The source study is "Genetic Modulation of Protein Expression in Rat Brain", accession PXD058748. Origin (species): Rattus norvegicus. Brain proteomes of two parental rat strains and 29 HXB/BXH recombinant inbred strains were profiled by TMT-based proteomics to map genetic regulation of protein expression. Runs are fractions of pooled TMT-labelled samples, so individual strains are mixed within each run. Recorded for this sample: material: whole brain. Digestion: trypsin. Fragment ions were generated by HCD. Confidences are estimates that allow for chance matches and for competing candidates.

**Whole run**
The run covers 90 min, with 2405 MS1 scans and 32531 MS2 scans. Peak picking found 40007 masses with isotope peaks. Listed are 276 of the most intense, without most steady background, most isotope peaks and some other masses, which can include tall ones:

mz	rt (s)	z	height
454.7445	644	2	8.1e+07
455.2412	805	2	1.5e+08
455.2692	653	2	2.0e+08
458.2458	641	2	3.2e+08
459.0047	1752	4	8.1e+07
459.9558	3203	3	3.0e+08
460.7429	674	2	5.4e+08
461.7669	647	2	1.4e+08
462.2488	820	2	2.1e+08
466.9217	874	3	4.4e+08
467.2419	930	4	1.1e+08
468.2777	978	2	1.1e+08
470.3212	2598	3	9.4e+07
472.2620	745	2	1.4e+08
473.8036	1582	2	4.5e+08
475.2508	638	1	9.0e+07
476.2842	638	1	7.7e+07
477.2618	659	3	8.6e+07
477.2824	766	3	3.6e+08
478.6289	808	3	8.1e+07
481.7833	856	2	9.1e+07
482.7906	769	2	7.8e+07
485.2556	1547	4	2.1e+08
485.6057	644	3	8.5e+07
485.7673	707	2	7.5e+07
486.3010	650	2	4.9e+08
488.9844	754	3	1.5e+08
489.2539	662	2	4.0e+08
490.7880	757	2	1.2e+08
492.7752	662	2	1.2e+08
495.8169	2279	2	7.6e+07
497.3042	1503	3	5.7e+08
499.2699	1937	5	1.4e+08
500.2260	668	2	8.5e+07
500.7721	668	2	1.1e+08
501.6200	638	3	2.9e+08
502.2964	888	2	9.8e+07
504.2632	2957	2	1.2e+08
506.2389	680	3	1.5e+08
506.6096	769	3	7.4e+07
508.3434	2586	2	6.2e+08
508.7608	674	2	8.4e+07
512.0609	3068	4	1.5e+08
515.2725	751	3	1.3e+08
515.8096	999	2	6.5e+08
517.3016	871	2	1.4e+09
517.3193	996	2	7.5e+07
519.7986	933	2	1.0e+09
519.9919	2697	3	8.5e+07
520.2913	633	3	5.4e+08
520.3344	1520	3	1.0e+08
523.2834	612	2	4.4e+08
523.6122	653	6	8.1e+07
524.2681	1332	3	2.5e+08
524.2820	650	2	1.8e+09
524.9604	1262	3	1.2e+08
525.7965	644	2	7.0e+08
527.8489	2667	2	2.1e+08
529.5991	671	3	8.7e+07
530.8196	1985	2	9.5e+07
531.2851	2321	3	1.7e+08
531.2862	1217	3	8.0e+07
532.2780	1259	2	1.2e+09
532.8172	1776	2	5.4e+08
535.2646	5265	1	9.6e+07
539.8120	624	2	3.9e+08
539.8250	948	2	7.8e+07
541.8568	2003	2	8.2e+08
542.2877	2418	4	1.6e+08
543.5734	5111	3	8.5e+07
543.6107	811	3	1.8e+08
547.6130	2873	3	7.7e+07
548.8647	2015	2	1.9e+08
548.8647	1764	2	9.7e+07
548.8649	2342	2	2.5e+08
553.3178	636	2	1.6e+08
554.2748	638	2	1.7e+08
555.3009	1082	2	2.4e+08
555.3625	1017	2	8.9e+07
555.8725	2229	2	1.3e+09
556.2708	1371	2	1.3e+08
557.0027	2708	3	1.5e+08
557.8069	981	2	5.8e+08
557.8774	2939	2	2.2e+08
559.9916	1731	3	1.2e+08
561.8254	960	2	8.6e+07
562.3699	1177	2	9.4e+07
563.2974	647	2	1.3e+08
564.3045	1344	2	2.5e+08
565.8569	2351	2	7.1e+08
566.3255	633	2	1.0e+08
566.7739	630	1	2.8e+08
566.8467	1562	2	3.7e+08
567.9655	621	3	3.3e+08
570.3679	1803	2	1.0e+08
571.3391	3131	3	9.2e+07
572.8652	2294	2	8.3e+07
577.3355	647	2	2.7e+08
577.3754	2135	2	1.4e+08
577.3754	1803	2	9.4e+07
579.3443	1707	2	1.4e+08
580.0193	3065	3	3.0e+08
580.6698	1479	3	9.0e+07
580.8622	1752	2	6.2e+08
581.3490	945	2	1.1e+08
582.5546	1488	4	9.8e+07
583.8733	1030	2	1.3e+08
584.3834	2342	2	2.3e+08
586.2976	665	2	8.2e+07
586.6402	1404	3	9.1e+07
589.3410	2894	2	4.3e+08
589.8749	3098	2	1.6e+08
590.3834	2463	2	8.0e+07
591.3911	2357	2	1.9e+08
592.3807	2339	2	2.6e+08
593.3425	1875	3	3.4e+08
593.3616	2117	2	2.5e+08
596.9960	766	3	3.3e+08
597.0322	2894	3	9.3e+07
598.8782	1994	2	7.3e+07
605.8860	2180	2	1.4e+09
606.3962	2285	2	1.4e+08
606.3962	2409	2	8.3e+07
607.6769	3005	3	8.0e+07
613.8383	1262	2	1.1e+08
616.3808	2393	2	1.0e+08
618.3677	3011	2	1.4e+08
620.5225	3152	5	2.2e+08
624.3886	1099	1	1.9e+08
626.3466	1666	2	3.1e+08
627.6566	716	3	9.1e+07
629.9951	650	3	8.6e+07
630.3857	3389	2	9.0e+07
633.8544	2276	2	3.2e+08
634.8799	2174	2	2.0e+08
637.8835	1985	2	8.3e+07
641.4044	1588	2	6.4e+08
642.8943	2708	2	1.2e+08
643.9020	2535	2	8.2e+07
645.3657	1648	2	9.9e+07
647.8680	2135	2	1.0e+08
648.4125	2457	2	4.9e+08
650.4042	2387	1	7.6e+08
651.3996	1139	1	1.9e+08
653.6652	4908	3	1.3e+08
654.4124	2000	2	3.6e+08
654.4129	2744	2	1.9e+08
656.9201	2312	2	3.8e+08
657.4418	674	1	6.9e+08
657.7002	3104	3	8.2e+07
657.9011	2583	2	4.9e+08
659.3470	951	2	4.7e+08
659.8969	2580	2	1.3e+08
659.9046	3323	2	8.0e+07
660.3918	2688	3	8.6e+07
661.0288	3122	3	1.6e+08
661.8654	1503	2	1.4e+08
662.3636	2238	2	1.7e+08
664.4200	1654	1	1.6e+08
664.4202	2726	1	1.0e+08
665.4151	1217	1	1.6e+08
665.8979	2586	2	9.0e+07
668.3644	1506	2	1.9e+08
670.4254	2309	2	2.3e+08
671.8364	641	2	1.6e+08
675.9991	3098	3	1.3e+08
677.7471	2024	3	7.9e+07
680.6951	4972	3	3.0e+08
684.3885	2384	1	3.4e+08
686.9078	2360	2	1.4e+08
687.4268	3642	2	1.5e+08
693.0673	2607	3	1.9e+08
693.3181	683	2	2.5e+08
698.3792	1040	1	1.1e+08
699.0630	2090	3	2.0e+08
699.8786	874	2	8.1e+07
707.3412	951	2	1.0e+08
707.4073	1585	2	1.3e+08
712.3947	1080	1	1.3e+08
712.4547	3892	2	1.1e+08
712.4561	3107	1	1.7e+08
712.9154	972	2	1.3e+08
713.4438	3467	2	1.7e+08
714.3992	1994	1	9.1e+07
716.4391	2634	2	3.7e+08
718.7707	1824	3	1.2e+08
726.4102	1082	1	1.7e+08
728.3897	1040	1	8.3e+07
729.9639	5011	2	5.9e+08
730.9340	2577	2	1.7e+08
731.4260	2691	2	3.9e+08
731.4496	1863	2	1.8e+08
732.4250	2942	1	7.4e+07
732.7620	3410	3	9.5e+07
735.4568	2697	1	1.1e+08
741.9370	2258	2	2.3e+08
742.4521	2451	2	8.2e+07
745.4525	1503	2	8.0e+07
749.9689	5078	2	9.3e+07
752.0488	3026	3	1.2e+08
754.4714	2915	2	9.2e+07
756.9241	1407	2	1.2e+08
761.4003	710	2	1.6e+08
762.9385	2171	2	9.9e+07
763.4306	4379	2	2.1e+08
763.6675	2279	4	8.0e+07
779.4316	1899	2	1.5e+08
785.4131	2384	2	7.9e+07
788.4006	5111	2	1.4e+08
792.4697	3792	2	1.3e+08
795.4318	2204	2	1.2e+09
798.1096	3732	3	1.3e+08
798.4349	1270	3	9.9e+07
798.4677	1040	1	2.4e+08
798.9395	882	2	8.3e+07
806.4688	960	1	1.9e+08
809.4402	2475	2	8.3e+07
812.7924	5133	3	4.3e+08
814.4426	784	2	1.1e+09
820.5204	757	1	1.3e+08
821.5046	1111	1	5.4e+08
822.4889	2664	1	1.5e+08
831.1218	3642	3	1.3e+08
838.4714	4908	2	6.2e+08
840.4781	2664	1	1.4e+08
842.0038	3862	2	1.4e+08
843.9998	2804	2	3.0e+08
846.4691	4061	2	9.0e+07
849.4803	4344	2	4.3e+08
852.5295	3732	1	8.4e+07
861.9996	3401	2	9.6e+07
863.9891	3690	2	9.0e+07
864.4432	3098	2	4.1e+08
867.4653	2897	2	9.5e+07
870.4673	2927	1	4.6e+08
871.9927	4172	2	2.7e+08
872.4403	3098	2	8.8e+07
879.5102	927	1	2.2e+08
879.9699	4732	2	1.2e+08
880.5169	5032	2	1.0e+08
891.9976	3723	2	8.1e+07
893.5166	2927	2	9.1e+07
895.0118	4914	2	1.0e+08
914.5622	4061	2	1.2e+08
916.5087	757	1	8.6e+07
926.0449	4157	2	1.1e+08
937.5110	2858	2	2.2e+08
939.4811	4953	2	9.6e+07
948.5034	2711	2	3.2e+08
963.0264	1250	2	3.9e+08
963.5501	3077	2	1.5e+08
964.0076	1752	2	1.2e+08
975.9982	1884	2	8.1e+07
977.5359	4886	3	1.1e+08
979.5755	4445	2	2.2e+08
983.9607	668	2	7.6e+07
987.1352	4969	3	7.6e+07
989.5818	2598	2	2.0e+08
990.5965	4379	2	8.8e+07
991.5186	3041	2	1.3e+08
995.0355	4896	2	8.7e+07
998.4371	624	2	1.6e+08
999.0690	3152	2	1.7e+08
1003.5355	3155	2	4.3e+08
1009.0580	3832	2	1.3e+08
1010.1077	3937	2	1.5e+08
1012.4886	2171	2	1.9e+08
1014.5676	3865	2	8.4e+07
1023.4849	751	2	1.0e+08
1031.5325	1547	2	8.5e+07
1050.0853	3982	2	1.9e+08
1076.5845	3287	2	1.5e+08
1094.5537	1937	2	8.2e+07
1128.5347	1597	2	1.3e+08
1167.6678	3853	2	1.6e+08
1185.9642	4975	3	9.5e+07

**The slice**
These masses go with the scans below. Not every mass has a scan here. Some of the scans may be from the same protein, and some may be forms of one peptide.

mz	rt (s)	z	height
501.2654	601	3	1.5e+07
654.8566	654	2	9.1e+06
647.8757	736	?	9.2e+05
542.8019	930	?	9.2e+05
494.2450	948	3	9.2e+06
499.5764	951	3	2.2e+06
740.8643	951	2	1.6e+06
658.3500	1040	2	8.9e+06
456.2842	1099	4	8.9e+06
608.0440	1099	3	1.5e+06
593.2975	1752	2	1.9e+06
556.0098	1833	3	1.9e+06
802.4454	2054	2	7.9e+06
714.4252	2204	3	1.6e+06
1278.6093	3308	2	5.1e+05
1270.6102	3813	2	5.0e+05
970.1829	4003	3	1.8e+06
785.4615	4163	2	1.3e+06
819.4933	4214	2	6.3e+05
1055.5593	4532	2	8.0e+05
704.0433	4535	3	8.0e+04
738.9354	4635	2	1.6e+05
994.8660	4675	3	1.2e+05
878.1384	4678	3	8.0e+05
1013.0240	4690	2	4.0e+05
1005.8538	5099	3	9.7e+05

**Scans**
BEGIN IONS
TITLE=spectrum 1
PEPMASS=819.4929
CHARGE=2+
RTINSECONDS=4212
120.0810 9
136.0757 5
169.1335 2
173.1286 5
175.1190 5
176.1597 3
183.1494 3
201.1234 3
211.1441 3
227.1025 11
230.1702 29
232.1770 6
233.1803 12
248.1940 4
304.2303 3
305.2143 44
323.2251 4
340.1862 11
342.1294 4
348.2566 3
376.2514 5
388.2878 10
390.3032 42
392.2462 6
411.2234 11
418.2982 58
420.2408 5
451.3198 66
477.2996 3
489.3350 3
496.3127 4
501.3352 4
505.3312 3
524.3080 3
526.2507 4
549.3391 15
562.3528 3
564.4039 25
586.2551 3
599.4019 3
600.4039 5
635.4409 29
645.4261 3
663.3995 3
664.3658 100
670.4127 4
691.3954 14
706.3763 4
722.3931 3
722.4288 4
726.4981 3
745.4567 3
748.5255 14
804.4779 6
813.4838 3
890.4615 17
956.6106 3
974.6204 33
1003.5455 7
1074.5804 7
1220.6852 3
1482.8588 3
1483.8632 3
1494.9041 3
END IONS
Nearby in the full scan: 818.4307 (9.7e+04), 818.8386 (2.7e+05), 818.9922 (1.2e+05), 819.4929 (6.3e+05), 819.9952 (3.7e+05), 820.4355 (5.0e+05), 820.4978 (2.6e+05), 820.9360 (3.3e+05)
Peptide: (+304.21)-IMDPEIALK(+304.21)
Conf.: secure
Fragment assignments: 227.1025 internal PE | 305.2143 tag ion | 340.1862 internal PEI | 342.1294 internal DPE | 390.3032 a1 | 411.2234 internal PEIA | 418.2982 b1 | 451.3198 y1 | 524.3080 internal PEIAL | 549.3391 b2 | 564.4039 y2 | 635.4409 y3 | 664.3658 b3 | 748.5255 y4 | 890.4615 b5 | 956.6106 y6-H2O | 974.6204 y6 | 1003.5455 b6 | 1074.5804 b7 | 1220.6852 y8

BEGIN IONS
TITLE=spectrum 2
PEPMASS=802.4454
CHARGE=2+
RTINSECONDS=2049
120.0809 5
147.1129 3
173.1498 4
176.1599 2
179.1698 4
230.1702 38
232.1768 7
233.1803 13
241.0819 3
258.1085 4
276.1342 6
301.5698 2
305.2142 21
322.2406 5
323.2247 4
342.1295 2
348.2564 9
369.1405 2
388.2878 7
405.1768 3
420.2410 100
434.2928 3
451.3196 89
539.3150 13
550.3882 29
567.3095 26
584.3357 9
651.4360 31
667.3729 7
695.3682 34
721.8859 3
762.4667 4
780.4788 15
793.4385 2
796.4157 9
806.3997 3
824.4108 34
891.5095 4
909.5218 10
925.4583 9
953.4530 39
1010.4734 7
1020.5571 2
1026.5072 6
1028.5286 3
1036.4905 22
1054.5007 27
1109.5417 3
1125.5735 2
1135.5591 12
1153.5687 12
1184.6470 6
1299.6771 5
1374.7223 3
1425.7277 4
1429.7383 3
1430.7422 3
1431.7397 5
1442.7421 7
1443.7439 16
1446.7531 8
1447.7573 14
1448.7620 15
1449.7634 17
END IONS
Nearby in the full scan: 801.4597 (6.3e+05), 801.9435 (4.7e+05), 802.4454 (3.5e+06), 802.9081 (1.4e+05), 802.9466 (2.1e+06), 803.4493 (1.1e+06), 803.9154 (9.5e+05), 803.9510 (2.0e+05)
Peptide: (+304.21)-DFQEETVK(+304.21)
Conf.: secure
Fragment assignments: 120.0809 imm(F) | 258.1085 internal QE | 276.1342 internal FQ | 305.2142 tag ion | 405.1768 internal FQE | 420.2410 b1 | 434.2928 y1-NH3 | 451.3196 y1 | 539.3150 a2 | 550.3882 y2 | 567.3095 b2 | 651.4360 y3 | 667.3729 a3 | 695.3682 b3 | 762.4667 y4-H2O | 780.4788 y4 | 793.4385 p-H2O++ | 796.4157 a4 | 806.3997 b4-H2O | 824.4108 b4 | 891.5095 y5-H2O | 909.5218 y5 | 925.4583 a5 | 953.4530 b5 | 1020.5571 y6-NH3 | 1026.5072 a6 | 1036.4905 b6-H2O | 1054.5007 b6 | 1125.5735 a7 | 1135.5591 b7-H2O | 1153.5687 b7 | 1184.6470 y7

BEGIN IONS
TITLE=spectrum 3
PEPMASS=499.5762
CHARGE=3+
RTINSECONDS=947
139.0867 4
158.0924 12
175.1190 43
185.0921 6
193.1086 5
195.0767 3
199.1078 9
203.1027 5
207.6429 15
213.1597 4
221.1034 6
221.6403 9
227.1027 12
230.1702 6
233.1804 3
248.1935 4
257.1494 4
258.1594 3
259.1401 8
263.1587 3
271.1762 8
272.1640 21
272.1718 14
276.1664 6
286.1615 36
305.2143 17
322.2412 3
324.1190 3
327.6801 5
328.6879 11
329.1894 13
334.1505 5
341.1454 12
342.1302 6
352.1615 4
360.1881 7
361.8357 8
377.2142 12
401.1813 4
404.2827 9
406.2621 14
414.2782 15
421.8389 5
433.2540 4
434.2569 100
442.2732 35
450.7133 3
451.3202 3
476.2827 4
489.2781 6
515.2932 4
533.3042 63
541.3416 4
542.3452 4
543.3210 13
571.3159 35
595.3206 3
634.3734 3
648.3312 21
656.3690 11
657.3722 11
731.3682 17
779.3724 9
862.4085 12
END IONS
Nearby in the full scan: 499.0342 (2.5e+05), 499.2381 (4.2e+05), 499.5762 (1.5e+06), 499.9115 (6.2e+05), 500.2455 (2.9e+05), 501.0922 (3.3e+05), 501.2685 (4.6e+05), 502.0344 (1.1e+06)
Peptide: (+304.21)-EHM(+15.99)MDGVTTR
Conf.: probable
Lower-ranked matches: (+304.21)-EHMM(+15.99)DGVTTR [outside chance]
Fragment assignments under the best match: 158.0924 y1-NH3 | 175.1190 y1 | 185.0921 internal TT-H2O | 203.1027 internal TT | 258.1594 y2-H2O | 259.1401 y2-NH3 | 276.1664 y2 | 286.1615 b2++ | 305.2143 tag ion | 360.1881 y3-NH3 | 377.2142 y3 | 406.2621 a1 | 434.2569 b1 | 476.2827 y4 | 515.2932 y5-H2O | 533.3042 y5 | 543.3210 a2 | 571.3159 b2 | 648.3312 y6 | 779.3724 y7 | 862.4085 y8-CH4SO

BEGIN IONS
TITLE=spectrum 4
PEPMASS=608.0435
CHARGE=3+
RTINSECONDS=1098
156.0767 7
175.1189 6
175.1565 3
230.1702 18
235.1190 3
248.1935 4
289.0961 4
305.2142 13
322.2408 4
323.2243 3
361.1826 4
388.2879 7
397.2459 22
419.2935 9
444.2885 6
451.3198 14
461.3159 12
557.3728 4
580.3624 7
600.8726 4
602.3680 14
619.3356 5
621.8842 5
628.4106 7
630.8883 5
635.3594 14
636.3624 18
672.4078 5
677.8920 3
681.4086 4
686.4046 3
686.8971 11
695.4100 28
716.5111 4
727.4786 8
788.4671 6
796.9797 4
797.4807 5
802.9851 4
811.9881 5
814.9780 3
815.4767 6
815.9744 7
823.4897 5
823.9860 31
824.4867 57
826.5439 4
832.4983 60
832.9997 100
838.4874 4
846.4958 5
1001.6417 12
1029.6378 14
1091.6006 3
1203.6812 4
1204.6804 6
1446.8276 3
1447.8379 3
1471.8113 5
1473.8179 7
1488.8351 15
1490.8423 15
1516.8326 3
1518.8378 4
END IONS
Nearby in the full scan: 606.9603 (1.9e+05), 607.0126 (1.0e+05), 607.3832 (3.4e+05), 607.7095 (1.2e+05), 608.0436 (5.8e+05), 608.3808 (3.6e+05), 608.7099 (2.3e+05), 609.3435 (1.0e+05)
Peptide: (+304.21)-RIAVVGEGREK(+304.21)
Conf.: secure
Fragment assignments: 305.2142 tag ion | 323.2243 b3++ | 397.2459 y4++ | 451.3198 y1 | 461.3159 b1 | 557.3728 b2-NH3 | 580.3624 y2 | 602.3680 p-NH3+++ | 621.8842 b9++ | 628.4106 b3-NH3 | 672.4078 y10-H2O++ | 677.8920 b10-NH3++ | 681.4086 y10++ | 686.4046 b10++ | 727.4786 b4-NH3 | 826.5439 b5-NH3 | 1001.6417 a7 | 1029.6378 b7

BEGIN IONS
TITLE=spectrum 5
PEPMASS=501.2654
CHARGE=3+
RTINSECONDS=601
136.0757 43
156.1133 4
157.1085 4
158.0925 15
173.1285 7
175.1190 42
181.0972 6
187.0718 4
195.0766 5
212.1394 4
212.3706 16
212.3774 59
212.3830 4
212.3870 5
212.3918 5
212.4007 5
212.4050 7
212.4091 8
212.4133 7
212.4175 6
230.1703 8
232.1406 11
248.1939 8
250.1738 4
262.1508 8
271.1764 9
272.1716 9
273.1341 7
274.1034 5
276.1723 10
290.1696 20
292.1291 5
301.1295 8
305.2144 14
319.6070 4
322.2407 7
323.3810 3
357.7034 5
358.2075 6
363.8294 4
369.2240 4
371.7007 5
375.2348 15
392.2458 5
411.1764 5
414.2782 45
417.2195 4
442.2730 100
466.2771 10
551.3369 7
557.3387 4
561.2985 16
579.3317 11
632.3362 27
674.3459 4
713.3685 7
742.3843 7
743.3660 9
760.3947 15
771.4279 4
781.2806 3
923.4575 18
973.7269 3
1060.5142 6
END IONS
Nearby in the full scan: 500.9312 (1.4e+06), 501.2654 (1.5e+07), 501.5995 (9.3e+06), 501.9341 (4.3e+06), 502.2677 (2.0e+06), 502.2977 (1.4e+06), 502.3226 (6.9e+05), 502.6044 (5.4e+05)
Peptide: (+304.21)-HHYQAGESLR
Conf.: secure
Fragment assignments: 136.0757 imm(Y) | 157.1085 y1-H2O | 158.0925 y1-NH3 | 175.1190 y1 | 187.0718 internal GE | 271.1764 y2-NH3 | 273.1341 internal HY-CO | 274.1034 internal GES | 290.1696 b2++ | 292.1291 internal YQ | 301.1295 internal HY | 305.2144 tag ion | 358.2075 y3-NH3 | 371.7007 b3++ | 375.2348 y3 | 414.2782 a1 | 442.2730 b1 | 551.3369 a2 | 561.2985 y5 | 579.3317 b2 | 632.3362 y6 | 743.3660 y7-NH3 | 760.3947 y7 | 923.4575 y8 | 1060.5142 y9

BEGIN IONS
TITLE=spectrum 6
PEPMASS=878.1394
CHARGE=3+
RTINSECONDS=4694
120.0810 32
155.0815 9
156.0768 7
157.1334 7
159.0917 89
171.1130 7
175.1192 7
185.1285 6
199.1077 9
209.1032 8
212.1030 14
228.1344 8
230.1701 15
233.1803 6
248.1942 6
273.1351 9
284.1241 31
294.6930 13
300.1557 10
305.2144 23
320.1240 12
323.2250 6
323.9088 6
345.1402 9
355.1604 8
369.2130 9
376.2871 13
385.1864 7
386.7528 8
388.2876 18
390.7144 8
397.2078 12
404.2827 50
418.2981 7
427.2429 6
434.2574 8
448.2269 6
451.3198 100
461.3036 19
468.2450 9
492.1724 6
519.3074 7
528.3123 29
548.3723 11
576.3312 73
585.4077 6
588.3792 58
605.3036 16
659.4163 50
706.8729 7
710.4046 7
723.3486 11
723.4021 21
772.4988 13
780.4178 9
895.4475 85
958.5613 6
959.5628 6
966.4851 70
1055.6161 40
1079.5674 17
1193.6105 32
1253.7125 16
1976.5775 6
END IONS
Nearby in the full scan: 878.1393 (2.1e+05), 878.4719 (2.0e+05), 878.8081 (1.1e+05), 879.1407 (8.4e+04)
Peptide: (+304.21)-VGDFGDAINWPTPGEIAHK(+304.21)
Conf.: secure
Fragment assignments: 120.0810 imm(F) | 155.0815 internal PG | 157.1334 internal AI-CO | 159.0917 imm(W) | 171.1130 internal PT-CO | 185.1285 internal AI | 199.1077 internal PT | 209.1032 internal AH | 228.1344 internal IN | 284.1241 internal PGE | 294.6930 y2++ | 300.1557 internal DAI | 305.2144 tag ion | 320.1240 internal GDF | 376.2871 a1 | 385.1864 internal WPT | 386.7528 y4++ | 397.2078 internal PGEI | 404.2827 b1 | 451.3198 y1 | 461.3036 b2 | 468.2450 internal PGEIA | 519.3074 y7-H2O++ | 528.3123 y7++ | 576.3312 b3 | 588.3792 y2 | 605.3036 internal PGEIAH | 659.4163 y3 | 723.4021 b4 | 772.4988 y4 | 780.4178 b5 | 895.4475 b6 | 958.5613 y6 | 959.5628 y6 M+1 | 966.4851 b7 | 1055.6161 y7 | 1079.5674 b8 | 1193.6105 b9 | 1253.7125 y9

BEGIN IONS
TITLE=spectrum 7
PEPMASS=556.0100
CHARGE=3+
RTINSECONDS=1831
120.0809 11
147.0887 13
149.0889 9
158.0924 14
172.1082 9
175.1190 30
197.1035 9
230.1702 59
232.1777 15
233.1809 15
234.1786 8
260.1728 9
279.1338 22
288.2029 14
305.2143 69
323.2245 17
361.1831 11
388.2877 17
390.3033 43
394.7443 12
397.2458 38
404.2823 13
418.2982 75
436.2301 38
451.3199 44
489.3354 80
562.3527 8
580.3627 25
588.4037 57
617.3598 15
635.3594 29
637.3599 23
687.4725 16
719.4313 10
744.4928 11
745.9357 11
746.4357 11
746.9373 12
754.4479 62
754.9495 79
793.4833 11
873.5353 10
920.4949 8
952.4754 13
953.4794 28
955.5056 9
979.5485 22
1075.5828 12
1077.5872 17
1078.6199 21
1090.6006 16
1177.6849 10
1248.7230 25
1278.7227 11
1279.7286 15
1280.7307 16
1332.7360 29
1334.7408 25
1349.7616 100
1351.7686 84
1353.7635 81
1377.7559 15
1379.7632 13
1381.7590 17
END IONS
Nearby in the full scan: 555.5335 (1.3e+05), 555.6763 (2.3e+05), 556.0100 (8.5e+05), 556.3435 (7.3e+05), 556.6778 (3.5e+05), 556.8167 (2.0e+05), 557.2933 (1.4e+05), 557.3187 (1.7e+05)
Relative to scan 4, the neutral mass is about 156.10 Da lighter. Shared peaks include scan 4's y1, y2 and y4++. Moved by the same mass: that scan's b7 to 873.5353 (b6 here).
Peptide: (+304.21)-IAVVGEGREK(+304.21)
Conf.: secure
Fragment assignments: 305.2143 tag ion | 390.3033 a1 | 397.2458 y4++ | 418.2982 b1 | 451.3199 y1 | 489.3354 b2 | 562.3527 y2-H2O | 580.3627 y2 | 588.4037 b3 | 687.4725 b4 | 719.4313 y3-NH3 | 744.4928 b5 | 793.4833 y4 | 873.5353 b6 | 979.5485 y6 | 1078.6199 y7 | 1177.6849 y8 | 1248.7230 y9

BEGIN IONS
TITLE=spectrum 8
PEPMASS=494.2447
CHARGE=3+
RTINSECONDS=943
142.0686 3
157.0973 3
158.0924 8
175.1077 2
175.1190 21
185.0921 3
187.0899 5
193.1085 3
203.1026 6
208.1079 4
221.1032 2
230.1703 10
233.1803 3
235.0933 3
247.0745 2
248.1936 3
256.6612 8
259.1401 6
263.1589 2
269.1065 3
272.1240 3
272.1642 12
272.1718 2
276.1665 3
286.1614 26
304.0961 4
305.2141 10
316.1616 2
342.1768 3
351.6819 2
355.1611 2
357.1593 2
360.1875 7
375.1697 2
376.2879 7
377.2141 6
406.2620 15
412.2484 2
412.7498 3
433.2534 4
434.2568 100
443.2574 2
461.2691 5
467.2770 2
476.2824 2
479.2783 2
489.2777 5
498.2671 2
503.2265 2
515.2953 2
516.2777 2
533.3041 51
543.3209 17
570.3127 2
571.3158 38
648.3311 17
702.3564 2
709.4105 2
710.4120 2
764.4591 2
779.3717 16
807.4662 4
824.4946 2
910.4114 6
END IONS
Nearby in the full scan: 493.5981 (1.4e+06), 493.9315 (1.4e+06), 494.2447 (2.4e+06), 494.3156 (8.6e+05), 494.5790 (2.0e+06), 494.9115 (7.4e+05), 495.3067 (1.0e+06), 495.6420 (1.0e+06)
Relative to scan 3, this peptide measures about 15.99 Da lighter. Recurring here: scan 3's b2++, y1, y2, y3, y4, y5, y6 and y7.
Peptide: (+304.21)-EHMMDGVTTR
Conf.: secure
Fragment assignments: 157.0973 internal GV | 158.0924 y1-NH3 | 175.1077 internal TT-CO | 175.1190 y1 | 185.0921 internal TT-H2O | 203.1026 internal TT | 247.0745 internal MD | 259.1401 y2-NH3 | 269.1065 internal HM | 272.1240 internal DGV | 276.1665 y2 | 286.1614 b2++ | 304.0961 internal MDG | 305.2141 tag ion | 351.6819 b3++ | 360.1875 y3-NH3 | 377.2141 y3 | 406.2620 a1 | 434.2568 b1 | 476.2824 y4 | 503.2265 b6++ | 515.2953 y5-H2O | 516.2777 y5-NH3 | 533.3041 y5 | 543.3209 a2 | 571.3158 b2 | 648.3311 y6 | 702.3564 b3 | 779.3717 y7 | 910.4114 y8

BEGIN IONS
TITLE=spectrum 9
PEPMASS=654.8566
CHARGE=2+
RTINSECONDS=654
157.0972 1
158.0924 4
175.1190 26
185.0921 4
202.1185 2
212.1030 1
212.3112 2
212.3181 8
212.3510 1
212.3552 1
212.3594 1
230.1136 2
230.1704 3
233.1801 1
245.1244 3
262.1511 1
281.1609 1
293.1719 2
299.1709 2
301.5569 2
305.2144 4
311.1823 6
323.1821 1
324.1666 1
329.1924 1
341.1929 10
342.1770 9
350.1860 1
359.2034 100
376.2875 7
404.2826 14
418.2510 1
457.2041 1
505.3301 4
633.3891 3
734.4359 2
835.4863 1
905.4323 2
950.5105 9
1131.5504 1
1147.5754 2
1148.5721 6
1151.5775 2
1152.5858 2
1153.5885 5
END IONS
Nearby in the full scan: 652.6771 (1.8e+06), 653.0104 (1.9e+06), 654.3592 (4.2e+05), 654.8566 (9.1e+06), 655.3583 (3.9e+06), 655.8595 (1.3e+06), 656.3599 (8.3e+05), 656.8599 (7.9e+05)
Peptide: (+304.21)-VTQTTDPSR
Conf.: secure
Fragment assignments: 157.0972 internal PS-CO | 158.0924 y1-NH3 | 175.1190 y1 | 185.0921 internal PS | 202.1185 internal TQ-CO | 212.1030 internal TQ-H2O | 230.1136 internal TQ | 245.1244 y2-NH3 | 262.1511 y2 | 305.2144 tag ion | 341.1929 y3-H2O | 342.1770 y3-NH3 | 359.2034 y3 | 376.2875 a1 | 404.2826 b1 | 457.2041 y4-NH3 | 505.3301 b2 | 633.3891 b3 | 734.4359 b4 | 835.4863 b5 | 905.4323 y8 | 950.5105 b6

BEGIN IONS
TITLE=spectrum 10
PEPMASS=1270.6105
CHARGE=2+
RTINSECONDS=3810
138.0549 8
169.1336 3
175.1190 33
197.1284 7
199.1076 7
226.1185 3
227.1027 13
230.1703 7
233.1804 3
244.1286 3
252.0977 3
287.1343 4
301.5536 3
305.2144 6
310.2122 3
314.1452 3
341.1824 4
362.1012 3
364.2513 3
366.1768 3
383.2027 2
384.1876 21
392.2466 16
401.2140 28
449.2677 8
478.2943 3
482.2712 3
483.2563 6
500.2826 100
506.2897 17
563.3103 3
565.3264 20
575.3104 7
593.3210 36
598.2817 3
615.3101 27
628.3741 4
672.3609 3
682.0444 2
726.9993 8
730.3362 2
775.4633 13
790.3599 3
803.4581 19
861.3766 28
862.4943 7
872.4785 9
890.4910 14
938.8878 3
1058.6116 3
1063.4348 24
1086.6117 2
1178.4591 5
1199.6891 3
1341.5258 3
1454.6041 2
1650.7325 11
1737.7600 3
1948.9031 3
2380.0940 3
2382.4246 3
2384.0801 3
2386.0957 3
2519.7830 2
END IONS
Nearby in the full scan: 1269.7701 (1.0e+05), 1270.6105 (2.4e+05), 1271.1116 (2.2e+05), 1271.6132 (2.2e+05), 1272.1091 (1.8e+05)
Peptide: (+304.21)-SGGSPLSPVIYDSDMDDVPER
Conf.: secure
Fragment assignments: 169.1336 internal PV-CO | 175.1190 y1 | 197.1284 internal PV | 199.1076 internal PE-CO | 227.1027 internal PE | 287.1343 y2-NH3 | 305.2144 tag ion | 310.2122 internal PVI | 362.1012 internal DMD | 364.2513 a1 | 383.2027 y3-H2O | 384.1876 y3-NH3 | 392.2466 b1 | 401.2140 y3 | 449.2677 b2 | 478.2943 a3 | 482.2712 y4-H2O | 483.2563 y4-NH3 | 500.2826 y4 | 506.2897 b3 | 565.3264 a4 | 575.3104 b4-H2O | 593.3210 b4 | 598.2817 y5-NH3 | 615.3101 y5 | 672.3609 b5-H2O | 730.3362 y6 | 775.4633 a6 | 803.4581 b6 | 861.3766 y7 | 862.4943 a7 | 872.4785 b7-H2O | 890.4910 b7 | 1058.6116 a9 | 1063.4348 y9 | 1086.6117 b9 | 1178.4591 y10 | 1199.6891 b10 | 1341.5258 y11 | 1454.6041 y12 | 1650.7325 y14 | 1737.7600 y15

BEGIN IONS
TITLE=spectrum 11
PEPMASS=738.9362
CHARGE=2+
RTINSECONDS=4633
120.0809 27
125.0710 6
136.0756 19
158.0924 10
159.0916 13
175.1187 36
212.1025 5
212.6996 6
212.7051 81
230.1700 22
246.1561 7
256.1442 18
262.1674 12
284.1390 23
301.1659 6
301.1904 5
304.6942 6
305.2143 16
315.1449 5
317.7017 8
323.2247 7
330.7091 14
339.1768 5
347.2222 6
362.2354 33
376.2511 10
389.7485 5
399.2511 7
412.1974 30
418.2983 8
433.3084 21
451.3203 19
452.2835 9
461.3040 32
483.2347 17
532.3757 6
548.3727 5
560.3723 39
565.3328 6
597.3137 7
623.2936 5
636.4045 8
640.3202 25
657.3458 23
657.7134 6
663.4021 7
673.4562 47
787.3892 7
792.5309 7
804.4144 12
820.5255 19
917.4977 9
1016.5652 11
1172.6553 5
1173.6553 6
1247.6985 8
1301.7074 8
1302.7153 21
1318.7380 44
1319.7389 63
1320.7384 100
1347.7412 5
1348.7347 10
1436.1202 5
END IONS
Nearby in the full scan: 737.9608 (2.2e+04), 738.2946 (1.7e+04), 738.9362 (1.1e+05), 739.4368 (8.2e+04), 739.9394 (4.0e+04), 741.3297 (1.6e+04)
Peptide: (+304.21)-GVVLFPWQAR
Conf.: secure
Fragment assignments: 120.0809 imm(F) | 158.0924 y1-NH3 | 159.0916 imm(W) | 175.1187 y1 | 246.1561 y2 | 305.2143 tag ion | 362.2354 b1 | 412.1974 internal PWQ | 433.3084 a2 | 461.3040 b2 | 483.2347 internal PWQA | 532.3757 a3 | 560.3723 b3 | 640.3202 y5-NH3 | 657.3458 y5 | 673.4562 b4 | 787.3892 y6-NH3 | 792.5309 a5 | 804.4144 y6 | 820.5255 b5 | 917.4977 y7 | 1016.5652 y8

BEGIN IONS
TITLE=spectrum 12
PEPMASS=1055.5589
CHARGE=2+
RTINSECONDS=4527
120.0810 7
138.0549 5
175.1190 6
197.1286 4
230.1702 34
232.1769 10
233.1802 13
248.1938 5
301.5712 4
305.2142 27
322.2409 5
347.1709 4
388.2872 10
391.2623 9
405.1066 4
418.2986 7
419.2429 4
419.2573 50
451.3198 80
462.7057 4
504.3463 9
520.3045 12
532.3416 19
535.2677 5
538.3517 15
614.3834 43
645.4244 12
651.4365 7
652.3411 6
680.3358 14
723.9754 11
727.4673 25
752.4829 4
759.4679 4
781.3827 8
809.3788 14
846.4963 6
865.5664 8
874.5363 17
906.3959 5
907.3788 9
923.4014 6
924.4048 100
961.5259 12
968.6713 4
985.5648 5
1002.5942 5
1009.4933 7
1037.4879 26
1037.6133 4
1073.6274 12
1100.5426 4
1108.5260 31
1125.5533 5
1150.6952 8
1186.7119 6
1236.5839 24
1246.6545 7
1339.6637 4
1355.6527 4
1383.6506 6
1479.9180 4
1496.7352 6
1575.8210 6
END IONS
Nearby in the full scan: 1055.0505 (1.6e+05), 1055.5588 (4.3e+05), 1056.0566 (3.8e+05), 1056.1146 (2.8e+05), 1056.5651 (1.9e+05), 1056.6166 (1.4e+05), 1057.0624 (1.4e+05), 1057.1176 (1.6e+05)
Peptide: (+304.21)-NTC(+57.02)EDIAQFLYK(+304.21)
Conf.: secure
Fragment assignments: 120.0810 imm(F) | 305.2142 tag ion | 347.1709 internal AQF | 391.2623 a1 | 405.1066 internal C(+57.02)ED | 419.2573 b1 | 451.3198 y1 | 520.3045 b2 | 614.3834 y2 | 652.3411 a3 | 680.3358 b3 | 727.4673 y3 | 781.3827 a4 | 809.3788 b4 | 874.5363 y4 | 906.3959 b5-H2O | 907.3788 b5-NH3 | 924.4048 b5 | 985.5648 y5-NH3 | 1002.5942 y5 | 1009.4933 a6 | 1037.4879 b6 | 1073.6274 y6 | 1108.5260 b7 | 1186.7119 y7 | 1236.5839 b8 | 1355.6527 a9 | 1383.6506 b9 | 1496.7352 b10

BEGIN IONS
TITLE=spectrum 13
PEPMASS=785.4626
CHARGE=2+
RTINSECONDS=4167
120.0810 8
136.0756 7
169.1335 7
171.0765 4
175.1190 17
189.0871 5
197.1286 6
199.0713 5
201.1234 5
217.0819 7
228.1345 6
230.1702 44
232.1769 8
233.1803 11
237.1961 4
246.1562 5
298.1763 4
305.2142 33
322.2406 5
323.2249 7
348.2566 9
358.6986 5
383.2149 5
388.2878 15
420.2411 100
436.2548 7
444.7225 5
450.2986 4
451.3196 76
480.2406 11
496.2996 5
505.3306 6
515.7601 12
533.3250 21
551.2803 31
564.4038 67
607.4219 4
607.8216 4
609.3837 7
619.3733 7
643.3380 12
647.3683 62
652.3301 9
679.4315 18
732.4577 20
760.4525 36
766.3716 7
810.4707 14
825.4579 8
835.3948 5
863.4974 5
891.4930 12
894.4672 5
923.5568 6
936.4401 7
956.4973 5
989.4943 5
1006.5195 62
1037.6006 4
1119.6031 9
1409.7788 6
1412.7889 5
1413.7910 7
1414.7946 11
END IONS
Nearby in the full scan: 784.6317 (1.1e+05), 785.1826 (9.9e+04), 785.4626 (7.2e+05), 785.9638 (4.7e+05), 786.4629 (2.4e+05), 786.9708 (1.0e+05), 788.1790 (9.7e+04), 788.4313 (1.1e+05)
Peptide: (+304.21)-DLNLMDIK(+304.21)
Conf.: probable
Fragment assignments: 228.1345 internal LN | 305.2142 tag ion | 420.2411 b1 | 451.3196 y1 | 505.3306 a2 | 533.3250 b2 | 564.4038 y2 | 619.3733 a3 | 647.3683 b3 | 679.4315 y3 | 732.4577 a4 | 760.4525 b4 | 810.4707 y4 | 863.4974 a5 | 891.4930 b5 | 923.5568 y5 | 989.4943 b6-NH3 | 1006.5195 b6 | 1037.6006 y6 | 1119.6031 b7

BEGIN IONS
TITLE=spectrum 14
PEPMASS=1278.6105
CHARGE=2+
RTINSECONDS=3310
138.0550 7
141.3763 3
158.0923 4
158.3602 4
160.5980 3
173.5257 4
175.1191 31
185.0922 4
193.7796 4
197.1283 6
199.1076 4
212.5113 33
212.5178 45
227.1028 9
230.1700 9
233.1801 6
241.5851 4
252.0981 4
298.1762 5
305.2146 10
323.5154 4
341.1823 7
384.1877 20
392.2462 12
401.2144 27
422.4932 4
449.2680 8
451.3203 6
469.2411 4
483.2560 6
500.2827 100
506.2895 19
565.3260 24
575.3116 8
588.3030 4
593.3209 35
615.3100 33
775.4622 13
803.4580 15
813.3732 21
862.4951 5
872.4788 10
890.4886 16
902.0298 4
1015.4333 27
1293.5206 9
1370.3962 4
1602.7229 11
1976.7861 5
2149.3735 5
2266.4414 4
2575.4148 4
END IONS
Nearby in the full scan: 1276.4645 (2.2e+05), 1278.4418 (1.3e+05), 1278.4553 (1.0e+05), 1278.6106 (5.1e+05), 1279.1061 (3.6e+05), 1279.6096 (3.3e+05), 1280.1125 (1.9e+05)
Relative to scan 10, the neutral mass is about 16.00 Da heavier. Shared peaks include that scan's b3, b4, b6, b7, y1, y3, y4 and y5.
Peptide: (+304.21)-SGGSPLSPVIYDSDM(+15.99)DDVPER
Conf.: secure
Fragment assignments: 158.0923 y1-NH3 | 175.1191 y1 | 185.0922 internal SP | 197.1283 internal PV | 199.1076 internal PE-CO | 227.1028 internal PE | 298.1762 internal SPL | 305.2146 tag ion | 384.1877 y3-NH3 | 392.2462 b1 | 401.2144 y3 | 449.2680 b2 | 483.2560 y4-NH3 | 500.2827 y4 | 506.2895 b3 | 565.3260 a4 | 575.3116 b4-H2O | 588.3030 internal PVIYD | 593.3209 b4 | 615.3100 y5 | 775.4622 a6 | 803.4580 b6 | 813.3732 y7-CH4SO | 862.4951 a7 | 872.4788 b7-H2O | 890.4886 b7 | 1015.4333 y9-CH4SO | 1293.5206 y11-CH4SO | 1602.7229 y14-CH4SO

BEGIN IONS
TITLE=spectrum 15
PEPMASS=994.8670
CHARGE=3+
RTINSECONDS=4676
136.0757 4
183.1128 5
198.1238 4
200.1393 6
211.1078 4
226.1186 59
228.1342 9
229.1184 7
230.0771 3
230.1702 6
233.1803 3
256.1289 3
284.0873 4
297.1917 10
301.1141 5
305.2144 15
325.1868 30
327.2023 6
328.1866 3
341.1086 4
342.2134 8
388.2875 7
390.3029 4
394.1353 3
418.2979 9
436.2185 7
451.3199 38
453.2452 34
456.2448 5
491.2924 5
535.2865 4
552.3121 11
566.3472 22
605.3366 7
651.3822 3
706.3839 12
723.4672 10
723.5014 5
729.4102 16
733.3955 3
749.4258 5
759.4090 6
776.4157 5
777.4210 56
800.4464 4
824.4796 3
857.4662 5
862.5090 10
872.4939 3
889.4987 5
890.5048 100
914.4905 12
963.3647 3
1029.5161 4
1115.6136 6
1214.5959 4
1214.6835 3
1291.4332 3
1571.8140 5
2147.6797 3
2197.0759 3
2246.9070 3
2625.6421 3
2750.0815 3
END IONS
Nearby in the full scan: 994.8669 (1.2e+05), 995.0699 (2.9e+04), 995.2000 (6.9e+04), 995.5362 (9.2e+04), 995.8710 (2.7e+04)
Peptide: (+304.21)-WNTALPQVQVVEVGQDGGAYDK(+304.21)
Conf.: secure
Fragment assignments: 136.0757 imm(Y) | 198.1238 internal PQ-CO | 200.1393 internal QV-CO | 211.1078 internal VE-H2O | 226.1186 internal PQ | 228.1342 internal QV | 229.1184 internal VE | 230.0771 internal DGG | 301.1141 internal GQD | 305.2144 tag ion | 325.1868 internal PQV | 327.2023 internal VQV | 328.1866 internal VVE | 451.3199 y1 | 453.2452 internal PQVQ | 456.2448 internal QVVE | 491.2924 b1 | 552.3121 internal PQVQV | 566.3472 y2 | 605.3366 b2 | 651.3822 internal PQVQVV | 706.3839 b3 | 729.4102 y3 | 749.4258 a4 | 759.4090 b4-H2O | 777.4210 b4 | 800.4464 y4 | 857.4662 y5 | 862.5090 a5 | 872.4939 b5-H2O | 890.5048 b5 | 914.4905 y6 | 1029.5161 y7 | 1115.6136 b7 | 1214.5959 y9 | 1214.6835 b8

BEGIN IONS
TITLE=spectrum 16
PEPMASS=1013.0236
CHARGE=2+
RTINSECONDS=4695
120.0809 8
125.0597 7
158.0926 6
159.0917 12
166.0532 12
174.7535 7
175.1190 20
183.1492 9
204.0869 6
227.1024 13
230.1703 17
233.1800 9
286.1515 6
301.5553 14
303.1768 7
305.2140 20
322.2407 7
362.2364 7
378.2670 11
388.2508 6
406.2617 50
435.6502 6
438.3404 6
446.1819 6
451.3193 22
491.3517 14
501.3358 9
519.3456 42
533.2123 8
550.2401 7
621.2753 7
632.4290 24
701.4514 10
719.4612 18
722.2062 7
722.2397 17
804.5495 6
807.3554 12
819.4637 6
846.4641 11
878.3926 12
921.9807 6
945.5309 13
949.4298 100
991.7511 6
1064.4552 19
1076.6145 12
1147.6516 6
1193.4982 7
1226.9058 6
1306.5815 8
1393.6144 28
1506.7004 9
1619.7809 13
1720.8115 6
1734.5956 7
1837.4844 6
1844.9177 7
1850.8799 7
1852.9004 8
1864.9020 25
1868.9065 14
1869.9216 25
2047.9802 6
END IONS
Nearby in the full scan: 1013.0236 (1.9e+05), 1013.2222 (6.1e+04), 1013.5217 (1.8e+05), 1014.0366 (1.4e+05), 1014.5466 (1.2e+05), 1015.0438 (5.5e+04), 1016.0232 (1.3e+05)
Peptide: (+304.21)-TLLSLEDAAWASC(+57.02)GAR
Conf.: secure
Fragment assignments: 158.0926 y1-NH3 | 159.0917 imm(W) | 175.1190 y1 | 286.1515 y3-NH3 | 303.1768 y3 | 305.2140 tag ion | 378.2670 a1 | 406.2617 b1 | 446.1819 y4-NH3 | 491.3517 a2 | 501.3358 b2-H2O | 519.3456 b2 | 533.2123 y5-NH3 | 550.2401 y5 | 621.2753 y6 | 632.4290 b3 | 701.4514 b4-H2O | 719.4612 b4 | 807.3554 y7 | 878.3926 y8 | 949.4298 y9 | 1064.4552 y10 | 1076.6145 b7 | 1147.6516 b8 | 1193.4982 y11 | 1306.5815 y12 | 1393.6144 y13 | 1506.7004 y14 | 1619.7809 y15

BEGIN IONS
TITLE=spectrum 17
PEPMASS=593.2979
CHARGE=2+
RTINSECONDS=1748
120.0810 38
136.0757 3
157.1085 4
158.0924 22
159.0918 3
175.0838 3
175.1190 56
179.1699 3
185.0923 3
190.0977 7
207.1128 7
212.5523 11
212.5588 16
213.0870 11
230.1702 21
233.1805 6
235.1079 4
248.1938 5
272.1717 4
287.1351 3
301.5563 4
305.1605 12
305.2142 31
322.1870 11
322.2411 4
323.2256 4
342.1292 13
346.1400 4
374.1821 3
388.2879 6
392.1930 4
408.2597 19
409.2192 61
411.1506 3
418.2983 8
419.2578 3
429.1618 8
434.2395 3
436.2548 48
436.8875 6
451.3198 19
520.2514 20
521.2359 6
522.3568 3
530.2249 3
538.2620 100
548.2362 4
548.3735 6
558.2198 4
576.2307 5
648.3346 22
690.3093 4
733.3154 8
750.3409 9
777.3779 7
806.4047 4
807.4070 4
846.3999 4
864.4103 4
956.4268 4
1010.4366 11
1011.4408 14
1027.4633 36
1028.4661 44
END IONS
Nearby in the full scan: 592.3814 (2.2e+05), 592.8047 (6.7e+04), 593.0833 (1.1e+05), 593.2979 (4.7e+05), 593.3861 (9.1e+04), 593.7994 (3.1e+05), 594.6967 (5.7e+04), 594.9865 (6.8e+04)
Peptide: (+304.21)-MPDESFR
Conf.: secure
Fragment assignments: 120.0810 imm(F) | 157.1085 y1-H2O | 158.0924 y1-NH3 | 175.1190 y1 | 185.0923 internal PD-CO | 207.1128 internal SF-CO | 213.0870 internal PD | 235.1079 internal SF | 305.1605 y2-NH3 | 305.2142 tag ion | 322.1870 y2 | 342.1292 internal PDE | 392.1930 y3-NH3 | 408.2597 a1 | 409.2192 y3 | 429.1618 internal PDES | 436.2548 b1 | 520.2514 y4-H2O | 521.2359 y4-NH3 | 538.2620 y4 | 576.2307 internal PDESF | 648.3346 b3 | 733.3154 y6-NH3 | 750.3409 y6 | 777.3779 b4 | 846.3999 b5-H2O | 864.4103 b5

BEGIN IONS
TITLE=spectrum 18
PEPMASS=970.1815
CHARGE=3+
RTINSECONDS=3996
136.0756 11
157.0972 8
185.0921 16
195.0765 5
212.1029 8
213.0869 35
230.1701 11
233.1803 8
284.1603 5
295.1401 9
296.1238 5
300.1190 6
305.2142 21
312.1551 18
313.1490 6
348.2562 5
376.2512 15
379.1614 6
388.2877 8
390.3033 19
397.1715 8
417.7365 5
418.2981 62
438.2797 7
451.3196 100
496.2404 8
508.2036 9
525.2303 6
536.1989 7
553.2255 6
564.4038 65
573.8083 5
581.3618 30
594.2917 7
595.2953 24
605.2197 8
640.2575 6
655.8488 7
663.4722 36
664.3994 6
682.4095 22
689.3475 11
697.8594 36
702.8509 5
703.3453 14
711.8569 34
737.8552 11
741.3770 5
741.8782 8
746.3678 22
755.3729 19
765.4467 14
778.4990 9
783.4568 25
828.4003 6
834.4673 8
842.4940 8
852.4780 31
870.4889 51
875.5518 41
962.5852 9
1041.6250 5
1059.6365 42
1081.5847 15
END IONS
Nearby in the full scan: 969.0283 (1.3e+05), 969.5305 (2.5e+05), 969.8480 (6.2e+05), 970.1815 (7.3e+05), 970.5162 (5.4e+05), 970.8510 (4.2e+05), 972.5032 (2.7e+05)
Peptide: (+304.21)-LYTTSPNM(+15.99)EESYLPSPDVLK(+304.21)
Conf.: probable
Fragment assignments: 136.0756 imm(Y) | 157.0972 internal SP-CO | 185.0921 internal SP | 212.1029 internal PN | 213.0869 internal PD | 300.1190 internal SPD | 305.2142 tag ion | 312.1551 internal PDV | 390.3033 a1 | 397.1715 internal PSPD | 418.2981 b1 | 438.2797 y5++ | 451.3196 y1 | 496.2404 internal PSPDV | 564.4038 y2 | 581.3618 b2 | 663.4722 y3 | 664.3994 b3-H2O | 682.4095 b3 | 765.4467 b4-H2O | 778.4990 y4 | 783.4568 b4 | 842.4940 a5 | 852.4780 b5-H2O | 870.4889 b5 | 875.5518 y5 | 962.5852 y6 | 1041.6250 y7-H2O | 1059.6365 y7 | 1081.5847 b7

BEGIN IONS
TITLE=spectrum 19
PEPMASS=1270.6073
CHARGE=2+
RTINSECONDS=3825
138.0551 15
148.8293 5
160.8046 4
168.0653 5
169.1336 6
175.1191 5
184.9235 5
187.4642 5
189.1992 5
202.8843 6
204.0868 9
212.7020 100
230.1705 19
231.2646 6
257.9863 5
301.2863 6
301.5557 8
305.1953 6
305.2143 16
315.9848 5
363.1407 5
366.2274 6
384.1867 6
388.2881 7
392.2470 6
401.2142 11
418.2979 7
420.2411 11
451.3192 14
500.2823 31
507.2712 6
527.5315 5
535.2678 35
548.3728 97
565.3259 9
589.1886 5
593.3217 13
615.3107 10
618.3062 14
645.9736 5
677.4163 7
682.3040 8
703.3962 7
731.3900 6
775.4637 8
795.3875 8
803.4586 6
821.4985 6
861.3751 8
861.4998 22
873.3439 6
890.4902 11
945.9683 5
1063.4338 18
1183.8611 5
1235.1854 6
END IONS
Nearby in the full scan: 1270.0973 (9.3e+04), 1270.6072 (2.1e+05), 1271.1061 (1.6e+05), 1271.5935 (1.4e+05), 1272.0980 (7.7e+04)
The same precursor as scan 10 and at about the same time. Shared peaks include scan 10's b6, b7, y1, y3, y4, y5, y7 and y9.
Peptide: (+304.21)-SGGSPLSPVIYDSDMDDVPER
Conf.: secure
Fragment assignments: 175.1191 y1 | 305.2143 tag ion | 384.1867 y3-NH3 | 392.2470 b1 | 401.2142 y3 | 500.2823 y4 | 565.3259 a4 | 593.3217 b4 | 615.3107 y5 | 775.4637 a6 | 803.4586 b6 | 861.3751 y7 | 890.4902 b7 | 1063.4338 y9

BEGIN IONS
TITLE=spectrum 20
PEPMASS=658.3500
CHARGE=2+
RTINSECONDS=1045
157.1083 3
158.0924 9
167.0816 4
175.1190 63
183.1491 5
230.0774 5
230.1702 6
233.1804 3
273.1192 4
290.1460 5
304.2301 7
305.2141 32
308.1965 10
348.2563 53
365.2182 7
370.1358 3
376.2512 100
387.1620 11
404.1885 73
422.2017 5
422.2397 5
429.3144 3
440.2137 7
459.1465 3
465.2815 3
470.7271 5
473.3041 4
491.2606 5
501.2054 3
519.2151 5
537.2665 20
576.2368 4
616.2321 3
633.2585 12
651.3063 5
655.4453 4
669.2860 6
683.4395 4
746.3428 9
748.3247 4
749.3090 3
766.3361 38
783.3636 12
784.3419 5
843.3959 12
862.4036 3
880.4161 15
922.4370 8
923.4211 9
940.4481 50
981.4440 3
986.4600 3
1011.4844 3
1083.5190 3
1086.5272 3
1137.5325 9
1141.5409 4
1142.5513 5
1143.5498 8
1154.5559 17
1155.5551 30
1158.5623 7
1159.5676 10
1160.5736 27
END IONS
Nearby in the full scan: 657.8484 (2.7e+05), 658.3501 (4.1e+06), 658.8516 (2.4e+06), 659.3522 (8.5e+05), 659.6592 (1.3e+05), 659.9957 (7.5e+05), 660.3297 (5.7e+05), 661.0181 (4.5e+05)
Peptide: (+304.21)-APPLGGDNDR
Conf.: secure
Fragment assignments: 157.1083 y1-H2O | 158.0924 y1-NH3 | 175.1190 y1 | 230.0774 internal DN | 273.1192 y2-NH3 | 290.1460 y2 | 305.2141 tag ion | 308.1965 internal PPL | 348.2563 a1 | 365.2182 internal PPLG | 376.2512 b1 | 387.1620 y3-NH3 | 404.1885 y3 | 422.2017 y8++ | 422.2397 internal PPLGG | 440.2137 internal PLGGD | 470.7271 y9++ | 473.3041 b2 | 501.2054 y4-H2O | 519.2151 y4 | 537.2665 internal PPLGGD | 576.2368 y5 | 616.2321 y6-NH3 | 633.2585 y6 | 655.4453 a4 | 683.4395 b4 | 746.3428 y7 | 843.3959 y8 | 922.4370 y9-H2O | 923.4211 y9-NH3 | 940.4481 y9

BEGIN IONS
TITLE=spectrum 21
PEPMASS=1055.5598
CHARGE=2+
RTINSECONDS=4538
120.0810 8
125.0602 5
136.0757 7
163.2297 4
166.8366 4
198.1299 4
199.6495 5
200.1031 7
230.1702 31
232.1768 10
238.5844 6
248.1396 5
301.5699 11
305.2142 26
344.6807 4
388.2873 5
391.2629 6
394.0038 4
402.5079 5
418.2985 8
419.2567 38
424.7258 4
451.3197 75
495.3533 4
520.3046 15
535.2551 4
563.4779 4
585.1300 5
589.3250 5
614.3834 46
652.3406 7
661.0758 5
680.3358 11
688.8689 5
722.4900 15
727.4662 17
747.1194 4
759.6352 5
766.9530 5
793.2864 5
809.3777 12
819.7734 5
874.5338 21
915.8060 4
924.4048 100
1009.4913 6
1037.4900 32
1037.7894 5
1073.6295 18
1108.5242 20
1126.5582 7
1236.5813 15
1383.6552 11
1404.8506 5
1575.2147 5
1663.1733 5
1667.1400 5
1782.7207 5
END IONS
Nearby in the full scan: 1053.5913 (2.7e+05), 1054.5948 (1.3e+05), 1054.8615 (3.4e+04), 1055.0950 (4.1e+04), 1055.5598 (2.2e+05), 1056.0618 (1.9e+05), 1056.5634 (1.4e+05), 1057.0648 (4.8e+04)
The same precursor as scan 12 and at about the same time. Shared peaks include that scan's b7, b8, b9, y1, y2, y3, y4 and y6.
Peptide: (+304.21)-NTC(+57.02)EDIAQFLYK(+304.21)
Conf.: secure
Fragment assignments: 120.0810 imm(F) | 136.0757 imm(Y) | 200.1031 internal AQ | 305.2142 tag ion | 391.2629 a1 | 419.2567 b1 | 451.3197 y1 | 520.3046 b2 | 614.3834 y2 | 652.3406 a3 | 680.3358 b3 | 727.4662 y3 | 809.3777 b4 | 874.5338 y4 | 924.4048 b5 | 1009.4913 a6 | 1037.4900 b6 | 1073.6295 y6 | 1108.5242 b7 | 1236.5813 b8 | 1383.6552 b9

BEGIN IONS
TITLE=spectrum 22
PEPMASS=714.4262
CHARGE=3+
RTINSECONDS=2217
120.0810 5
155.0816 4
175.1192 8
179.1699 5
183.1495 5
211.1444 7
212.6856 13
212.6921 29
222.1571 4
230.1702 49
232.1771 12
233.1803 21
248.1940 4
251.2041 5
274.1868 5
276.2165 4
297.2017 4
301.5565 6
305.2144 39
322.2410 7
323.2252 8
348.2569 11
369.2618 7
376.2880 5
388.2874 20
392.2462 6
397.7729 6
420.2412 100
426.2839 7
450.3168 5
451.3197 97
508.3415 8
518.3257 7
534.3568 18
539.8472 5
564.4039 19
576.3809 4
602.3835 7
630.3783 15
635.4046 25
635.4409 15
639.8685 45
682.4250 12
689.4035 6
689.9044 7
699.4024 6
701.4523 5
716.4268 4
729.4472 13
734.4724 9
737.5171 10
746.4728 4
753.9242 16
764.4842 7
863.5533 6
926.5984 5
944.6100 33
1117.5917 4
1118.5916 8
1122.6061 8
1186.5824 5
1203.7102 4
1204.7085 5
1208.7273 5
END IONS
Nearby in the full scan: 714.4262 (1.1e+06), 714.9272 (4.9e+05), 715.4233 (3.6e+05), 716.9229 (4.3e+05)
Peptide: (+304.21)-K(+304.21)GGPSAGDVEAIK(+304.21)
Conf.: probable
Fragment assignments: 305.2144 tag ion | 369.2618 b1++ | 397.7729 b2++ | 426.2839 b3++ | 451.3197 y1 | 518.3257 b5++ | 564.4039 y2 | 635.4409 y3 | 639.8685 b8++ | 689.4035 b9++ | 689.9044 b9++ M+1 | 737.5171 b1 | 746.4728 y4-H2O | 753.9242 b10++ | 764.4842 y4 | 863.5533 y5

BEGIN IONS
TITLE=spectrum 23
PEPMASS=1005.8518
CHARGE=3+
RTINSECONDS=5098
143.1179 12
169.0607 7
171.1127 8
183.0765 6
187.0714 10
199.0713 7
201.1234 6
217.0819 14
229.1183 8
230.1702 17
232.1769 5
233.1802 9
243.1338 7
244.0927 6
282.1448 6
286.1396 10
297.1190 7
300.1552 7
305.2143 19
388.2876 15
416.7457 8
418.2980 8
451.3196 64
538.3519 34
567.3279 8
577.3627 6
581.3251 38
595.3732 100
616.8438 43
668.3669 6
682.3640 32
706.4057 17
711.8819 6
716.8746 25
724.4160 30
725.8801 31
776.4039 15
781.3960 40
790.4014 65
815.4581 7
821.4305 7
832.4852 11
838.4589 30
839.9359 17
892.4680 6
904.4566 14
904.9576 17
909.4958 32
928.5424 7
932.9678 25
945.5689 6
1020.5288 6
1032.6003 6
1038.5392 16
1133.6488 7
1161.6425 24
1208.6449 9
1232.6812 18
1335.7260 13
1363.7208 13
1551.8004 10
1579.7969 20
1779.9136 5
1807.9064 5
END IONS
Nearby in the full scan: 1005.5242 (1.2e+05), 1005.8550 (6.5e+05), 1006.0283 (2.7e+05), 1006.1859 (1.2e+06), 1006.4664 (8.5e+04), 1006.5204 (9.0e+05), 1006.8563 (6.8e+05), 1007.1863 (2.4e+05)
Peptide: (+304.21)-LREELSEAMSEVEGLEANEGSK(+304.21)
Conf.: secure
Fragment assignments: 143.1179 internal GL-CO | 169.0607 internal EG-H2O | 171.1127 internal GL | 187.0714 internal EG | 199.0713 internal SE-H2O | 201.1234 internal LS | 217.0819 internal SE | 229.1183 internal EV | 243.1338 internal EL | 244.0927 internal NE | 282.1448 internal EGL-H2O | 286.1396 internal VEG | 300.1552 internal EGL | 305.2143 tag ion | 416.7457 b4++ | 418.2980 b1 | 451.3196 y1 | 538.3519 y2 | 577.3627 y3-H2O | 581.3251 b7++ | 595.3732 y3 | 616.8438 b8++ | 682.3640 b9++ | 706.4057 y4-H2O | 716.8746 b10-H2O++ | 724.4160 y4 | 725.8801 b10++ | 781.3960 b11-H2O++ | 790.4014 b11++ | 815.4581 b4-NH3 | 821.4305 y5-NH3 | 832.4852 b4 | 838.4589 y5 | 839.9359 b12++ | 892.4680 y6-NH3 | 904.4566 b13++ | 904.9576 b13++ M+1 | 909.4958 y6 | 928.5424 b5-NH3 | 932.9678 b14++ | 945.5689 b5 | 1020.5288 y7-H2O | 1032.6003 b6 | 1038.5392 y7 | 1133.6488 a7 | 1161.6425 b7 | 1208.6449 y9 | 1232.6812 b8 | 1335.7260 a9 | 1363.7208 b9 | 1551.8004 a11 | 1579.7969 b11 | 1779.9136 a13 | 1807.9064 b13

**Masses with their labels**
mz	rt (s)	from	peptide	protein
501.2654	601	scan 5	(+304.21)-HHYQAGESLR	Sez6l2
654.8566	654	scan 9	(+304.21)-VTQTTDPSR	Sez6l2
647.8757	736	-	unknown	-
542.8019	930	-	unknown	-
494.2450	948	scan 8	(+304.21)-EHMMDGVTTR	Prkca
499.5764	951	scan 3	(+304.21)-EHM(+15.99)MDGVTTR (site uncertain)	Prkca
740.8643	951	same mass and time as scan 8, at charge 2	(+304.21)-EHMMDGVTTR	Prkca
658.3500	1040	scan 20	(+304.21)-APPLGGDNDR	Nos1
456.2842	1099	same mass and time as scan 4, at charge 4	(+304.21)-RIAVVGEGREK(+304.21)	Wdr1
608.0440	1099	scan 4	(+304.21)-RIAVVGEGREK(+304.21)	Wdr1
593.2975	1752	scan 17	(+304.21)-MPDESFR	Atp2b2
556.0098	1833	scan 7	(+304.21)-IAVVGEGREK(+304.21)	Wdr1
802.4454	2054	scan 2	(+304.21)-DFQEETVK(+304.21)	Larp1
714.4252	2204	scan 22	(+304.21)-K(+304.21)GGPSAGDVEAIK(+304.21)	Snrpa1
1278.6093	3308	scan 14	(+304.21)-SGGSPLSPVIYDSDM(+15.99)DDVPER	Sez6l2
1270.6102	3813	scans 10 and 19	(+304.21)-SGGSPLSPVIYDSDMDDVPER	Sez6l2
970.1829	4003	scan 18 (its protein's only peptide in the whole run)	(+304.21)-LYTTSPNM(+15.99)EESYLPSPDVLK(+304.21)	Plcl2 (rests on one peptide)
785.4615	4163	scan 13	(+304.21)-DLNLMDIK(+304.21)	Iqgap1
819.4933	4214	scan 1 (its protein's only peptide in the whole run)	(+304.21)-IMDPEIALK(+304.21)	Cstf2t (rests on one peptide)
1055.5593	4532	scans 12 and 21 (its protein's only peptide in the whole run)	(+304.21)-NTC(+57.02)EDIAQFLYK(+304.21)	Cyth1 (rests on one peptide)
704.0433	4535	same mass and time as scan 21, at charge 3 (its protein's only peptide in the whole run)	(+304.21)-NTC(+57.02)EDIAQFLYK(+304.21)	Cyth1 (rests on one peptide)
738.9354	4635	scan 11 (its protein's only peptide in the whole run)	(+304.21)-GVVLFPWQAR	Poldip2 (rests on one peptide)
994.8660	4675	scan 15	(+304.21)-WNTALPQVQVVEVGQDGGAYDK(+304.21)	Arhgef10l
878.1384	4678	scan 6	(+304.21)-VGDFGDAINWPTPGEIAHK(+304.21)	Larp1
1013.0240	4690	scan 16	(+304.21)-TLLSLEDAAWASC(+57.02)GAR	Arhgef10l
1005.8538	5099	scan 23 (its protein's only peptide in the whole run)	(+304.21)-LREELSEAMSEVEGLEANEGSK(+304.21)	Cyth2 (rests on one peptide)

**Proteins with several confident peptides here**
- Scans 2 and 6: 2 peptides of La ribonucleoprotein 1, translational regulator (Larp1, A0A8I6GJC3). These scans cover residues 272-290 and 1082-1089 of its 1204 residues.
- Scans 4 and 7: 2 peptides of WD repeat-containing protein 1 (Wdr1, Q5RKI0). These scans cover residues 116-126 of its 606 residues.
- Scans 5, 9, 10, 14 and 19: 3 peptides of Seizure 6-like protein 2 (Sez6l2, A6I9J3). These scans cover residues 408-428, 787-796 and 843-851 of its 923 residues.
- Scans 15 and 16: 2 peptides of Rho guanine nucleotide exchange factor 10-like protein (Arhgef10l, M0RBM9). These scans cover residues 599-620 and 974-989 of its 1280 residues.